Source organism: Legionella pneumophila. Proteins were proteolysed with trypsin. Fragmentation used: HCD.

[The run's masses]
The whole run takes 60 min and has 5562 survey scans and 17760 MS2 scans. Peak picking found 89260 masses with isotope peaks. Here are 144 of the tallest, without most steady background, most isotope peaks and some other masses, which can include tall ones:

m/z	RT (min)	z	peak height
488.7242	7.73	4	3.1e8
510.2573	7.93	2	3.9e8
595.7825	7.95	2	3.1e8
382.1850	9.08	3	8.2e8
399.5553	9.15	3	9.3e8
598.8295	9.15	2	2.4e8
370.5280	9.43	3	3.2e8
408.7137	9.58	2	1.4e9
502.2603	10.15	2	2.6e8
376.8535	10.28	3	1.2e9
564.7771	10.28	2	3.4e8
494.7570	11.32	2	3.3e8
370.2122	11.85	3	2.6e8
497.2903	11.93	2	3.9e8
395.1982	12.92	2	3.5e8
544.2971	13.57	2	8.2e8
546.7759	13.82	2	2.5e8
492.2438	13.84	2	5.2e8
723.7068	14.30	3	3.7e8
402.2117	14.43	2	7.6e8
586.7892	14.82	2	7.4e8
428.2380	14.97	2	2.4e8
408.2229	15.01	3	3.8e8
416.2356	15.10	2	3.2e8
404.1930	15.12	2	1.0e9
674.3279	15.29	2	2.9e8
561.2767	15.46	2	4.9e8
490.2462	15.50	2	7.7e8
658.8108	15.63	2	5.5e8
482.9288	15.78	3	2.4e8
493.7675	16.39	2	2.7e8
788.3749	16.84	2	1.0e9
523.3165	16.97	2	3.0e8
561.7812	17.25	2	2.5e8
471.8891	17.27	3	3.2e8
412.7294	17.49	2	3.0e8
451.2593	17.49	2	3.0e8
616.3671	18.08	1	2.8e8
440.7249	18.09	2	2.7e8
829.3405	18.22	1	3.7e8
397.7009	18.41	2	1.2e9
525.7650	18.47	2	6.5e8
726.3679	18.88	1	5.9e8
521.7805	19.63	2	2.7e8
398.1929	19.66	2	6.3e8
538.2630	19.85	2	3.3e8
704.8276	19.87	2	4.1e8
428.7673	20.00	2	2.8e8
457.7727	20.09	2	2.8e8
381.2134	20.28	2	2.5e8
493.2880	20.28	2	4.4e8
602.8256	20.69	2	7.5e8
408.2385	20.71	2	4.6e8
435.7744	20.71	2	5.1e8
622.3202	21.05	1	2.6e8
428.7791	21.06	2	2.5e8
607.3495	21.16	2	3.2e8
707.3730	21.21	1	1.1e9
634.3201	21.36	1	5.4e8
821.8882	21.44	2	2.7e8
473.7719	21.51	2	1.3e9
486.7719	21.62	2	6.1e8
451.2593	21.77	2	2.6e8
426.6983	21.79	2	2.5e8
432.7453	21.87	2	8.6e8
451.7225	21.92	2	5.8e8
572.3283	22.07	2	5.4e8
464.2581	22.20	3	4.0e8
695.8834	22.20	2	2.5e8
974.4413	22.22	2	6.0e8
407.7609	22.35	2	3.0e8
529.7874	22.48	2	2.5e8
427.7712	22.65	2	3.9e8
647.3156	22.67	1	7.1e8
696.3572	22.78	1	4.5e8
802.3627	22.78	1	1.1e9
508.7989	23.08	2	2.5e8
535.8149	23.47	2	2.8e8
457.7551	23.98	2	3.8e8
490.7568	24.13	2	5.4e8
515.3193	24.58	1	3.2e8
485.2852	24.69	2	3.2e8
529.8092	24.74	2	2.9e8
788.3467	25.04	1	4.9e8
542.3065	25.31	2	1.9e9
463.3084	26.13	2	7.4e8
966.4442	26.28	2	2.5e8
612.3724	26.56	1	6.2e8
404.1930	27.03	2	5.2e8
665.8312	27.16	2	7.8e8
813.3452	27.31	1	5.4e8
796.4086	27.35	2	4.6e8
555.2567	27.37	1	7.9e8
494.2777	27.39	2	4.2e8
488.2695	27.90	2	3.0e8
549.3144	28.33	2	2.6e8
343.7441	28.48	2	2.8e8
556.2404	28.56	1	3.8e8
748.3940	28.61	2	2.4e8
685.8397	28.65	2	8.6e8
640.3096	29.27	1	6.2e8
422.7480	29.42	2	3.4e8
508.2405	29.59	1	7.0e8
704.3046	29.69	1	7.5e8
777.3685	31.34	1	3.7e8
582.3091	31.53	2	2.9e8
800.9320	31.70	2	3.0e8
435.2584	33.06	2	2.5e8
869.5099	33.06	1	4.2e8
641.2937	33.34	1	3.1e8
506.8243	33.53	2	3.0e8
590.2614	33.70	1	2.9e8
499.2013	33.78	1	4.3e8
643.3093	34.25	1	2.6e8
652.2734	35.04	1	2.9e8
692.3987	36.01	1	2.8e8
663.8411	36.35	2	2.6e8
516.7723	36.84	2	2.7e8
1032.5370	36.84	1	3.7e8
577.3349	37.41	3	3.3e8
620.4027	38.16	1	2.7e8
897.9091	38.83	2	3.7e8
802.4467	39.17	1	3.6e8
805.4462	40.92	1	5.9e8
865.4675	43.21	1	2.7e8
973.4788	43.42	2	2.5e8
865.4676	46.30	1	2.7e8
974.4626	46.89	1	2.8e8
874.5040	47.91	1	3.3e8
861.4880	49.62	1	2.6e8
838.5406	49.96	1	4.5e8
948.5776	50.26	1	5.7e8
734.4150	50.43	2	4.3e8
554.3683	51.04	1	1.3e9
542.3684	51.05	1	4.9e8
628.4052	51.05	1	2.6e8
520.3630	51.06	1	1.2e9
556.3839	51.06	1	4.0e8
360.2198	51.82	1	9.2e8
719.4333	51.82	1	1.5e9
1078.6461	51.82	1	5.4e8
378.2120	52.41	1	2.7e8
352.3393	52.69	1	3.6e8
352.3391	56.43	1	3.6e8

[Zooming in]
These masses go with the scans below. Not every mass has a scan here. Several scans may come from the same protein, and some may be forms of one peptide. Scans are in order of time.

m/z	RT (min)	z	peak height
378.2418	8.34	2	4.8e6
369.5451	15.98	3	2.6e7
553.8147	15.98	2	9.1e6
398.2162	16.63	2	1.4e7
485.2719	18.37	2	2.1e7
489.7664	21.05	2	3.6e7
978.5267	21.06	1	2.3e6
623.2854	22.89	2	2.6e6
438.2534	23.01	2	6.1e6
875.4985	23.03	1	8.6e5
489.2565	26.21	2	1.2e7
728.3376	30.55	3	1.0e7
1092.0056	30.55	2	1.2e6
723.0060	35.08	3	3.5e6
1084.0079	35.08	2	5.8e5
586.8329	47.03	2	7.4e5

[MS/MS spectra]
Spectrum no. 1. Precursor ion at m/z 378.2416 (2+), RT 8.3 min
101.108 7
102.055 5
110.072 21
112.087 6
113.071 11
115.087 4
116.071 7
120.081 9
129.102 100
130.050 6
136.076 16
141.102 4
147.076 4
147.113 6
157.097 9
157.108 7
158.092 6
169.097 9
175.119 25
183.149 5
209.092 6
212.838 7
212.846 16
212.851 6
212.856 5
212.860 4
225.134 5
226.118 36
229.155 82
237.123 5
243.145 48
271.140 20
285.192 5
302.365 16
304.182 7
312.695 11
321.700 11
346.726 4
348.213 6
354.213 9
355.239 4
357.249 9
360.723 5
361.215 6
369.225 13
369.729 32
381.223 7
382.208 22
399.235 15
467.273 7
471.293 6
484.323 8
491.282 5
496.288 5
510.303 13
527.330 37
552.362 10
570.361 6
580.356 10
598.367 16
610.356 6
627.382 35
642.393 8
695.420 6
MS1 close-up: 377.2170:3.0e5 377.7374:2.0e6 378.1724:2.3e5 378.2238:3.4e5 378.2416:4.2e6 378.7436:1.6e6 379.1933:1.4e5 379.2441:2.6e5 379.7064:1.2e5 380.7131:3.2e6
Assigned peaks: 101.108 (a1), 169.097 (b2-NH3), 229.155 (y2), 271.140 (internal-GVN), 285.192 (b3), 304.182 (b6-NH3++), 312.695 (b6++), 357.249 (y3), 369.729 (prec-NH3++), 381.223 (b4-H2O), 382.208 (b4-NH3), 399.235 (b4), 471.293 (y4), 510.303 (b5-NH3), 527.330 (b5), 570.361 (y5), 610.356 (y6-NH3), 627.382 (y6)
Suggested sequence: KGVNKPL
Assignment confidence: 99%
From: S41 family peptidase (JBJ86_08450, A0A130SFW9)

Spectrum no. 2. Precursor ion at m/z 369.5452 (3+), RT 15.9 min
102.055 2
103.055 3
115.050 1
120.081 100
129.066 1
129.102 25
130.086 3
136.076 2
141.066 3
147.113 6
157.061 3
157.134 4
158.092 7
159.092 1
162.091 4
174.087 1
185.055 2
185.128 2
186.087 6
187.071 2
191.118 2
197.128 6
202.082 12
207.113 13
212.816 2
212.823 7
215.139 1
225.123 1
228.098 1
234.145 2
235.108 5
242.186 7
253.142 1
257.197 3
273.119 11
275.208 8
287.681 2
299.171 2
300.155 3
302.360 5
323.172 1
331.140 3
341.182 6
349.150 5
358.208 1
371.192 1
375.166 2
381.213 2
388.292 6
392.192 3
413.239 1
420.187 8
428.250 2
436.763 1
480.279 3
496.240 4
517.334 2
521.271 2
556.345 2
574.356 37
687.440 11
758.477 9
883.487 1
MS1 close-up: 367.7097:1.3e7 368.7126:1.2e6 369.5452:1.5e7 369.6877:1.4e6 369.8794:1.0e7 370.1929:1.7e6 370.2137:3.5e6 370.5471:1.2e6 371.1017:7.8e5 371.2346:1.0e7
Assigned peaks: 102.055 (imm E), 120.081 (imm F), 129.102 (y1-H2O), 130.086 (y1-NH3), 147.113 (y1), 157.134 (internal-AI-CO), 158.092 (internal-NA-CO), 174.087 (internal-SN-CO), 185.128 (internal-AI), 186.087 (internal-NA), 187.071 (internal-GE), 202.082 (internal-SN), 207.113 (a2), 235.108 (b2), 242.186 (internal-IK), 257.197 (y2-H2O), 273.119 (internal-SNA), 275.208 (y2), 287.681 (y5++), 299.171 (internal-NAI), 300.155 (internal-IGE), 331.140 (b3-H2O), 349.150 (b3), 371.192 (internal-AIGE), 388.292 (y3), 392.192 (a4), 413.239 (internal-IGEI), 420.187 (b4), 428.250 (y8-NH3++), 436.763 (y8++), 480.279 (y9++), 517.334 (y4), 556.345 (y5-H2O), 574.356 (y5), 687.440 (y6), 758.477 (y7)
Suggested sequence: FSNAIGEIKK
Assignment confidence: 99%
From: S41 family peptidase (JBJ86_08450, A0A130SFW9)

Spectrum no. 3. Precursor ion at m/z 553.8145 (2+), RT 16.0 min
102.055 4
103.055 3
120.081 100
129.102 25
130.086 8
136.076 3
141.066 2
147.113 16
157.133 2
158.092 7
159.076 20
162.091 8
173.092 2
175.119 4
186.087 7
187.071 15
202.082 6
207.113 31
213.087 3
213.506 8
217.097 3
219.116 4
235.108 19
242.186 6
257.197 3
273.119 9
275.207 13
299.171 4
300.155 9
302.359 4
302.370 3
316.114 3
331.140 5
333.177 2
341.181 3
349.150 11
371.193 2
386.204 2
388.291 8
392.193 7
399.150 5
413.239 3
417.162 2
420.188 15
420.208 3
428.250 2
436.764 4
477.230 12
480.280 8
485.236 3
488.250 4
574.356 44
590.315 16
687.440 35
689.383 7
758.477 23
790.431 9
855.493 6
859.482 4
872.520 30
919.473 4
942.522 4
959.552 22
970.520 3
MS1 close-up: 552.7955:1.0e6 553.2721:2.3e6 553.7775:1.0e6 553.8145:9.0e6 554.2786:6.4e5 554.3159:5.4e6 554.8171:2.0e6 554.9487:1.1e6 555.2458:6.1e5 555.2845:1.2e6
Same neutral mass as scan 2, at another charge and at about the same time. Recurring here: scan 2's y1, y2, y3, y5, y6, y7, y8++ and y9++.
Assigned peaks: 102.055 (imm E), 120.081 (imm F), 129.102 (y1-H2O), 130.086 (y1-NH3), 147.113 (y1), 158.092 (internal-NA-CO), 159.076 (internal-GE-CO), 186.087 (internal-NA), 187.071 (internal-GE), 202.082 (internal-SN), 207.113 (a2), 217.097 (b2-H2O), 235.108 (b2), 242.186 (internal-IK), 257.197 (y2-H2O), 273.119 (internal-SNA), 275.207 (y2), 299.171 (internal-NAI), 300.155 (internal-IGE), 331.140 (b3-H2O), 349.150 (b3), 371.193 (internal-AIGE), 386.204 (internal-SNAI), 388.291 (y3), 392.193 (a4), 413.239 (internal-IGEI), 420.188 (b4), 428.250 (y8-NH3++), 436.764 (y8++), 480.280 (y9++), 574.356 (y5), 687.440 (y6), 758.477 (y7), 855.493 (y8-NH3), 872.520 (y8), 959.552 (y9)
Suggested sequence: FSNAIGEIKK
Assignment confidence: 99%
From: S41 family peptidase (JBJ86_08450, A0A130SFW9)

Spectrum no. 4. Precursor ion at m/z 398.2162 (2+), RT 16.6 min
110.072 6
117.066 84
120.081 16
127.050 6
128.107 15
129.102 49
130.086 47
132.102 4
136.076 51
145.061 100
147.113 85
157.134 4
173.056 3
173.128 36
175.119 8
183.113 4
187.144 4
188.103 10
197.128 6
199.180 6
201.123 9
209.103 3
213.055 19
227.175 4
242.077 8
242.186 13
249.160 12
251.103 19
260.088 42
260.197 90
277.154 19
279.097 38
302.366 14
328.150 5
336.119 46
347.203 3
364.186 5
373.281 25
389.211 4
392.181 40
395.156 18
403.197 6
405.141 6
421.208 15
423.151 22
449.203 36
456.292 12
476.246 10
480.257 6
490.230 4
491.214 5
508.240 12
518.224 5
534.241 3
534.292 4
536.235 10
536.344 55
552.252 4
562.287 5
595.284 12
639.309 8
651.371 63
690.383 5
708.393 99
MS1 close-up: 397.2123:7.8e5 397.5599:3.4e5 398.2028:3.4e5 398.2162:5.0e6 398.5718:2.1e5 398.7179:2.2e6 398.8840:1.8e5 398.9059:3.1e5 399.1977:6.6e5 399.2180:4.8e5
Assigned peaks: 117.066 (a2), 127.050 (b2-H2O), 129.102 (y1-H2O), 130.086 (y1-NH3), 136.076 (imm Y), 145.061 (b2), 147.113 (y1), 173.056 (internal-GD), 199.180 (internal-II-CO), 227.175 (internal-II), 242.077 (b3-H2O), 242.186 (y2-H2O), 249.160 (internal-YI-CO), 251.103 (internal-DY-CO), 260.088 (b3), 260.197 (y2), 277.154 (internal-YI), 279.097 (internal-DY), 336.119 (internal-GDY), 373.281 (y3), 389.211 (prec-H2O++), 392.181 (internal-DYI), 395.156 (a4), 405.141 (b4-H2O), 423.151 (b4), 449.203 (internal-GDYI), 508.240 (a5), 518.224 (b5-H2O), 536.235 (b5), 536.344 (y4), 651.371 (y5), 690.383 (y6-H2O), 708.393 (y6)
Suggested sequence: SGDYIIK
Assignment confidence: 99%
From: S41 family peptidase (JBJ86_08450, A0A130SFW9)

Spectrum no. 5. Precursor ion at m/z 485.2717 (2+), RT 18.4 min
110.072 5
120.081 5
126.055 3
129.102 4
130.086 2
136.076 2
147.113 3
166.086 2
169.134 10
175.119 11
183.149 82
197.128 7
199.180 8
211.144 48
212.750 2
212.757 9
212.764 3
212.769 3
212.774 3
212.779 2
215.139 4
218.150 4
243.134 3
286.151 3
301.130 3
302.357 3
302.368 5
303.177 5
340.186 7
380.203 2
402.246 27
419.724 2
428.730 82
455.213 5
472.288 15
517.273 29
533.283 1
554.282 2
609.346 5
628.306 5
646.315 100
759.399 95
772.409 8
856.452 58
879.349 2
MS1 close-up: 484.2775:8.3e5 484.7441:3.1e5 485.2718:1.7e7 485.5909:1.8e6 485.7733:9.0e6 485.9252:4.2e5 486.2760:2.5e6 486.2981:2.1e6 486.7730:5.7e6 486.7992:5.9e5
Assigned peaks: 175.119 (y1), 183.149 (a2), 211.144 (b2), 215.139 (internal-LE-CO), 243.134 (internal-LE), 286.151 (y2-NH3), 303.177 (y2), 340.186 (internal-PLE), 380.203 (y6++), 402.246 (y3), 419.724 (y7-H2O++), 428.730 (y7++), 455.213 (internal-PLED), 517.273 (y4), 554.282 (internal-PLEDV), 628.306 (y5-H2O), 646.315 (y5), 759.399 (y6), 856.452 (y7)
Suggested sequence: IPLEDVQR
Assignment confidence: 99%
From: S41 family peptidase (JBJ86_08450, A0A130SFW9)

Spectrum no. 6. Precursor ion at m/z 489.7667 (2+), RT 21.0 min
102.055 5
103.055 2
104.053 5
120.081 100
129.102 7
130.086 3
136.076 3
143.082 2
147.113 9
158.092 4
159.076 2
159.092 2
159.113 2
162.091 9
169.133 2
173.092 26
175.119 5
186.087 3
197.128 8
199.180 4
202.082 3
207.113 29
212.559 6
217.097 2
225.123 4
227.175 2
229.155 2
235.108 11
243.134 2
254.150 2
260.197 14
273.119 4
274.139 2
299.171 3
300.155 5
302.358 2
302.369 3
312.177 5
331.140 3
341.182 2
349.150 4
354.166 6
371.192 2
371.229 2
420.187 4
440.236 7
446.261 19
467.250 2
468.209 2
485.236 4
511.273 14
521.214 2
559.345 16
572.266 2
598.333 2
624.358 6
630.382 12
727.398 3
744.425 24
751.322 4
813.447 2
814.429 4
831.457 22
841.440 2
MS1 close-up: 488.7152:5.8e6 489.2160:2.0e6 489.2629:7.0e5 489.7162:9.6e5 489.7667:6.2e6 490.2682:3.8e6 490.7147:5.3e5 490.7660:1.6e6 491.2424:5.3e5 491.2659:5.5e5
Compared with scan 2, the neutral mass is about 128.09 Da lighter. The peaks in common include scan 2's b2, b3, b4 and y1. Shifted by that mass: scan 2's y3 to 260.197 (y2 here), y5 to 446.261 (y4 here), y6 to 559.345 (y5 here), y7 to 630.382 (y6 here).
Assigned peaks: 102.055 (imm E), 120.081 (imm F), 129.102 (y1-H2O), 130.086 (y1-NH3), 147.113 (y1), 158.092 (internal-NA-CO), 186.087 (internal-NA), 202.082 (internal-SN), 207.113 (a2), 217.097 (b2-H2O), 225.123 (internal-EI-H2O), 235.108 (b2), 243.134 (internal-EI), 260.197 (y2), 273.119 (internal-SNA), 299.171 (internal-NAI), 300.155 (internal-IGE), 331.140 (b3-H2O), 349.150 (b3), 371.192 (internal-AIGE), 371.229 (y3-H2O), 420.187 (b4), 446.261 (y4), 559.345 (y5), 630.382 (y6), 727.398 (y7-NH3), 744.425 (y7), 813.447 (y8-H2O), 814.429 (y8-NH3), 831.457 (y8)
Suggested sequence: FSNAIGEIK
Assignment confidence: 99%
From: S41 family peptidase (JBJ86_08450, A0A130SFW9)

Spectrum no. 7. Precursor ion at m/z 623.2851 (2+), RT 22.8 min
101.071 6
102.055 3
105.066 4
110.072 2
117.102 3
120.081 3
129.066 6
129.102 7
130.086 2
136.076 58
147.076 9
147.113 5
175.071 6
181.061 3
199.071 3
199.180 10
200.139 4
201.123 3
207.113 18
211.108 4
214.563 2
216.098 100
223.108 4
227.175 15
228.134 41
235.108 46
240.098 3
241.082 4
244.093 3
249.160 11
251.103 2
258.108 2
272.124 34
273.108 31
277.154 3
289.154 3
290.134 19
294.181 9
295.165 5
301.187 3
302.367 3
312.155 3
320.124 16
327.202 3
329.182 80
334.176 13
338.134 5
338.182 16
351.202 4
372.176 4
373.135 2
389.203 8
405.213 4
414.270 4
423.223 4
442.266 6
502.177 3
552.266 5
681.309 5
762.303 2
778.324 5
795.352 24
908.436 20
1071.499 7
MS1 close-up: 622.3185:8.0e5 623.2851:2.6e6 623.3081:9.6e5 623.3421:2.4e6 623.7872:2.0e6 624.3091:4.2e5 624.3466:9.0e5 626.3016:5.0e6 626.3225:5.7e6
Assigned peaks: 102.055 (imm E), 120.081 (imm F), 129.102 (y1-H2O), 130.086 (y1-NH3), 136.076 (imm Y), 147.076 (a2), 147.113 (y1), 175.071 (b2), 277.154 (y2-NH3), 294.181 (y2), 320.124 (b3-H2O), 338.134 (b3), 373.135 (internal-NEE), 405.213 (y3-H2O), 423.223 (y3), 502.177 (internal-NEEE), 552.266 (y4), 681.309 (y5), 778.324 (y6-NH3), 795.352 (y6), 908.436 (y7), 1071.499 (y8)
Suggested sequence: SSYLNEEEFK
Assignment confidence: 99%
From: S41 family peptidase (JBJ86_08450, A0A130SFW9)

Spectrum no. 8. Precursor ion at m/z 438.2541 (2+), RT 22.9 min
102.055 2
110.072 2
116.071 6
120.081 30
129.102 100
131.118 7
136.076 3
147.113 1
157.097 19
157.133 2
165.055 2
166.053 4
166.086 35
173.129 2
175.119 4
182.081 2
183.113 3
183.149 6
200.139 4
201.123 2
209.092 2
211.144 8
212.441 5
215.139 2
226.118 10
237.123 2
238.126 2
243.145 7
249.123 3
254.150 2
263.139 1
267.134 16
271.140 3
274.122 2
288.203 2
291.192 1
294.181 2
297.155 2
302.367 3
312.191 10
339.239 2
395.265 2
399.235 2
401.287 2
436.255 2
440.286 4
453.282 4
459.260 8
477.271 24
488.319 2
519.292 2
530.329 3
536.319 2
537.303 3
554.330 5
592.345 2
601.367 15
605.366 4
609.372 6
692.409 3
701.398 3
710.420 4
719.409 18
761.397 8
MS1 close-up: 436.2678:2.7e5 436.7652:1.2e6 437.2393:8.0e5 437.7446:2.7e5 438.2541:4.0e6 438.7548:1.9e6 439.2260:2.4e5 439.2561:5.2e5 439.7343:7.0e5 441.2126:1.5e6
Assigned peaks: 120.081 (imm F), 129.102 (a2), 157.097 (b2), 166.086 (y1), 183.149 (internal-PL-CO), 211.144 (internal-PL), 215.139 (internal-LT), 243.145 (a3), 249.123 (y2-H2O), 267.134 (y2), 271.140 (b3), 294.181 (y5-H2O++), 312.191 (internal-PLT), 339.239 (internal-KPL), 399.235 (b4), 440.286 (internal-KPLT), 453.282 (internal-NKPL), 459.260 (y4-H2O), 477.271 (y4), 592.345 (b6-NH3), 605.366 (y5), 609.372 (b6), 692.409 (b7-H2O), 701.398 (y6-H2O), 710.420 (b7), 719.409 (y6)
Suggested sequence: GVNKPLTF
Assignment confidence: 98%
From: S41 family peptidase (JBJ86_08450, A0A130SFW9)

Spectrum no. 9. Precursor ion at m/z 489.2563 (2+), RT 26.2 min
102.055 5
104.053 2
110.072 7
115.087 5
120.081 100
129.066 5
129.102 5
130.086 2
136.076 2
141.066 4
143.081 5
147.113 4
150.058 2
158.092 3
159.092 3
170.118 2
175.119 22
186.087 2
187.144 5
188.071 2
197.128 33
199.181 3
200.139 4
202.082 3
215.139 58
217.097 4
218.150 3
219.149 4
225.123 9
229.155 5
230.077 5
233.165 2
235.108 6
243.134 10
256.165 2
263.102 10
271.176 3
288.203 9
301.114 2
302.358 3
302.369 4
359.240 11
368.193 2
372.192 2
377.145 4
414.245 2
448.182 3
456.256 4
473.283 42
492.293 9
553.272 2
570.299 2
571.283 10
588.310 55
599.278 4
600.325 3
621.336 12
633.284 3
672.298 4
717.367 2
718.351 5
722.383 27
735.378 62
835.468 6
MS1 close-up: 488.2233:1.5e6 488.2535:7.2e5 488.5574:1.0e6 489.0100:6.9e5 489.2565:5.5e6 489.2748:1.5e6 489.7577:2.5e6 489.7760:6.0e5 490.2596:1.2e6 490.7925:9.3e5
Assigned peaks: 102.055 (a1), 120.081 (imm F), 158.092 (y1-NH3), 175.119 (y1), 186.087 (internal-NA), 202.082 (internal-DN-CO), 215.139 (a2), 225.123 (b2-H2O), 230.077 (internal-DN), 235.108 (internal-FD-CO), 243.134 (b2), 263.102 (internal-FD), 271.176 (y2-NH3), 288.203 (y2), 301.114 (internal-DNA), 359.240 (y3), 368.193 (y6++), 372.192 (b3-H2O), 377.145 (internal-FDN), 448.182 (internal-FDNA), 456.256 (y4-NH3), 473.283 (y4), 570.299 (y5-H2O), 571.283 (y5-NH3), 588.310 (y5), 672.298 (b6-H2O), 717.367 (y6-H2O), 718.351 (y6-NH3), 735.378 (y6)
Suggested sequence: ELFDNAIR
Assignment confidence: 98%
From: S41 family peptidase (JBJ86_08450, A0A130SFW9)

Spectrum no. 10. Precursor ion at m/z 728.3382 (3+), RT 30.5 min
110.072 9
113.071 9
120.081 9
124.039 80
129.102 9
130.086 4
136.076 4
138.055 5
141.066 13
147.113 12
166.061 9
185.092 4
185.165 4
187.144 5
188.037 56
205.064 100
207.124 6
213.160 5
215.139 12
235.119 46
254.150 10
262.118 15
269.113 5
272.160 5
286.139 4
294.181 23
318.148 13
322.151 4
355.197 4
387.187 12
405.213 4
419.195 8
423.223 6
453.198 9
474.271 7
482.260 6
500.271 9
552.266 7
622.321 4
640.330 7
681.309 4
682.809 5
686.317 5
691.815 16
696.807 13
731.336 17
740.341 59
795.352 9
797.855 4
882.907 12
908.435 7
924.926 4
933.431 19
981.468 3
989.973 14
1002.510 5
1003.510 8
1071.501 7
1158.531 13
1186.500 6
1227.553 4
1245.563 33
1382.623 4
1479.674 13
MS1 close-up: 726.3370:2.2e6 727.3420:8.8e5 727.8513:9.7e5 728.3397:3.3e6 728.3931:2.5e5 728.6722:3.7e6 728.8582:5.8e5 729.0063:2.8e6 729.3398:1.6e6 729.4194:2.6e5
Compared with scan 7, the neutral mass is about 937.44 Da heavier. The peaks in common include that scan's y1, y2, y3, y4, y5, y6, y7 and y8.
Assigned peaks: 110.072 (imm H), 120.081 (imm F), 129.102 (y1-H2O), 130.086 (y1-NH3), 136.076 (imm Y), 141.066 (b2-CH4SO), 147.113 (y1), 187.144 (internal-LT-CO), 205.064 (b2), 207.124 (internal-PH-CO), 215.139 (internal-LT), 235.119 (internal-PH), 254.150 (b3-CH4SO), 272.160 (internal-LTG), 286.139 (internal-GLD), 294.181 (y2), 318.148 (b3), 322.151 (internal-PHS), 355.197 (b4-CH4SO), 387.187 (internal-TGLD), 405.213 (y3-H2O), 419.195 (b4), 423.223 (y3), 552.266 (y4), 640.330 (b7-CH4SO), 681.309 (y5), 682.809 (y11-H2O++), 686.317 (b7-H2O), 691.815 (y11++), 731.336 (y12-H2O++), 740.341 (y12++), 795.352 (y6), 797.855 (y13++), 882.907 (y15++), 908.435 (y7), 924.926 (y16-NH3++), 933.431 (y16++), 981.468 (y17-NH3++), 989.973 (y17++), 1071.501 (y8), 1158.531 (y9), 1227.553 (y10-H2O), 1245.563 (y10), 1382.623 (y11), 1479.674 (y12)
Suggested sequence: GM[+15.9949]LTGLDPHSSYLNEEEFK
Assignment confidence: 99%
From: S41 family peptidase (JBJ86_08450, A0A130SFW9)

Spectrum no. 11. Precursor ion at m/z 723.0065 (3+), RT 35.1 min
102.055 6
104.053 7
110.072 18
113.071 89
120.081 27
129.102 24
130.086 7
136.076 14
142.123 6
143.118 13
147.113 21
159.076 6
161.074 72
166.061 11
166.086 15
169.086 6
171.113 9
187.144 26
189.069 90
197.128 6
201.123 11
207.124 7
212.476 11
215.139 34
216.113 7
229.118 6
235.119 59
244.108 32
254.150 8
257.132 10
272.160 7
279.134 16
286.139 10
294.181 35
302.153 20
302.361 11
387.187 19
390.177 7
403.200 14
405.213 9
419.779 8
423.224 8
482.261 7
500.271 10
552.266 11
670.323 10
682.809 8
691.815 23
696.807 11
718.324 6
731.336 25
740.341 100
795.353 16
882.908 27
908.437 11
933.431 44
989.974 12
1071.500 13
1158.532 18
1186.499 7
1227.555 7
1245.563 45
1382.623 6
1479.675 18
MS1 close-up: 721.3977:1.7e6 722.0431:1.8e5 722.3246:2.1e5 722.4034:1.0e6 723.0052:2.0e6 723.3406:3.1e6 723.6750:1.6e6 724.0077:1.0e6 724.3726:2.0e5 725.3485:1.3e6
Relative to scan 10, this peptide measures about 16.00 Da lighter. The peaks in common include scan 10's y10, y11, y11++, y12, y12++, y15++, y16++ and y17++. Shifted by that mass: that scan's b2 to 189.069, b3 to 302.153, b4 to 403.200.
Assigned peaks: 102.055 (imm E), 104.053 (imm M), 110.072 (imm H), 120.081 (imm F), 129.102 (y1-H2O), 130.086 (y1-NH3), 136.076 (imm Y), 143.118 (internal-GL-CO), 147.113 (y1), 159.076 (internal-TG), 161.074 (a2), 171.113 (internal-GL), 187.144 (internal-LT-CO), 189.069 (b2), 197.128 (internal-LT-H2O), 201.123 (internal-LD-CO), 207.124 (internal-PH-CO), 215.139 (internal-LT), 229.118 (internal-LD), 235.119 (internal-PH), 254.150 (internal-LTG-H2O), 272.160 (internal-LTG), 286.139 (internal-GLD), 294.181 (y2), 302.153 (b3), 387.187 (internal-TGLD), 403.200 (b4), 405.213 (y3-H2O), 423.224 (y3), 552.266 (y4), 670.323 (b7-H2O), 682.809 (y11-H2O++), 691.815 (y11++), 731.336 (y12-H2O++), 740.341 (y12++), 795.353 (y6), 882.908 (y15++), 908.437 (y7), 933.431 (y16++), 989.974 (y17++), 1071.500 (y8), 1158.532 (y9), 1227.555 (y10-H2O), 1245.563 (y10), 1382.623 (y11), 1479.675 (y12)
Suggested sequence: GMLTGLDPHSSYLNEEEFK
Assignment confidence: 99%
From: S41 family peptidase (JBJ86_08450, A0A130SFW9)

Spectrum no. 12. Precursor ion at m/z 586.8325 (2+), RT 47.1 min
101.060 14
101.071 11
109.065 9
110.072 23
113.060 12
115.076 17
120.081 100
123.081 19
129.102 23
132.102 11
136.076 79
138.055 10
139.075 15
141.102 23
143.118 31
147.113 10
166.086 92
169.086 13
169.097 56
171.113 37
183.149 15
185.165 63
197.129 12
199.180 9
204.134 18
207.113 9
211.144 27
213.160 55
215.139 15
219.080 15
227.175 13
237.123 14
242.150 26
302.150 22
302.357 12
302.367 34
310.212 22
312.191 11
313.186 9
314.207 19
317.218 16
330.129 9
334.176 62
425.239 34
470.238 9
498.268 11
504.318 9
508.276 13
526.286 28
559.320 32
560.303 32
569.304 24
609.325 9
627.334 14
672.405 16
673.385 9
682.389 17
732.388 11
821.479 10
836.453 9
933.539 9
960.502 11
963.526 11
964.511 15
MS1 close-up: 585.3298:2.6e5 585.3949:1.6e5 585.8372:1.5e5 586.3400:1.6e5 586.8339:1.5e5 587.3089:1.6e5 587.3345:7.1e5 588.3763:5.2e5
Assigned peaks: 120.081 (imm F), 166.086 (y1), 185.165 (a2), 213.160 (b2), 237.123 (y2), 310.212 (internal-PLV), 312.191 (internal-ITP), 314.207 (b3), 334.176 (y3), 425.239 (internal-PLVD), 526.286 (internal-PLVDT), 821.479 (b8-H2O), 960.502 (y9)
Suggested sequence: VITPLVDTPAF
Assignment confidence: 99%
From: S41 family peptidase (JBJ86_08450, A0A130SFW9)

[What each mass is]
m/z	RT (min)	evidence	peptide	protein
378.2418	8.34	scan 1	KGVNKPL	S41 family peptidase (A0A130SFW9)
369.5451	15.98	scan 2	FSNAIGEIKK	S41 family peptidase (A0A130SFW9)
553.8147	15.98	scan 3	FSNAIGEIKK	S41 family peptidase (A0A130SFW9)
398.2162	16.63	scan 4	SGDYIIK	S41 family peptidase (A0A130SFW9)
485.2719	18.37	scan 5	IPLEDVQR	S41 family peptidase (A0A130SFW9)
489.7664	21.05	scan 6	FSNAIGEIK	S41 family peptidase (A0A130SFW9)
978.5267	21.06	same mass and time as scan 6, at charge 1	FSNAIGEIK	S41 family peptidase (A0A130SFW9)
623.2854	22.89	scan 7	SSYLNEEEFK	S41 family peptidase (A0A130SFW9)
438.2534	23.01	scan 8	GVNKPLTF	S41 family peptidase (A0A130SFW9)
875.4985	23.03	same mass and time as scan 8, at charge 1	GVNKPLTF	S41 family peptidase (A0A130SFW9)
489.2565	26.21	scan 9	ELFDNAIR	S41 family peptidase (A0A130SFW9)
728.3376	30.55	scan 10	GM[+15.9949]LTGLDPHSSYLNEEEFK	S41 family peptidase (A0A130SFW9)
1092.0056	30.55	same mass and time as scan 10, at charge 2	GM[+15.9949]LTGLDPHSSYLNEEEFK	S41 family peptidase (A0A130SFW9)
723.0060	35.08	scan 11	GMLTGLDPHSSYLNEEEFK	S41 family peptidase (A0A130SFW9)
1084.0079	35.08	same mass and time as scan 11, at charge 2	GMLTGLDPHSSYLNEEEFK	S41 family peptidase (A0A130SFW9)
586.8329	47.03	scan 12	VITPLVDTPAF	S41 family peptidase (A0A130SFW9)

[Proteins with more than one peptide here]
- Scans 1, 2, 3, 4, 5, 6, 7, 8, 9, 10, 11 and 12: 10 peptides of S41 family peptidase (JBJ86_08450, A0A130SFW9). These scans cover residues 41-58, 68-94, 120-130, 136-142 and 175-183 of its 445 residues.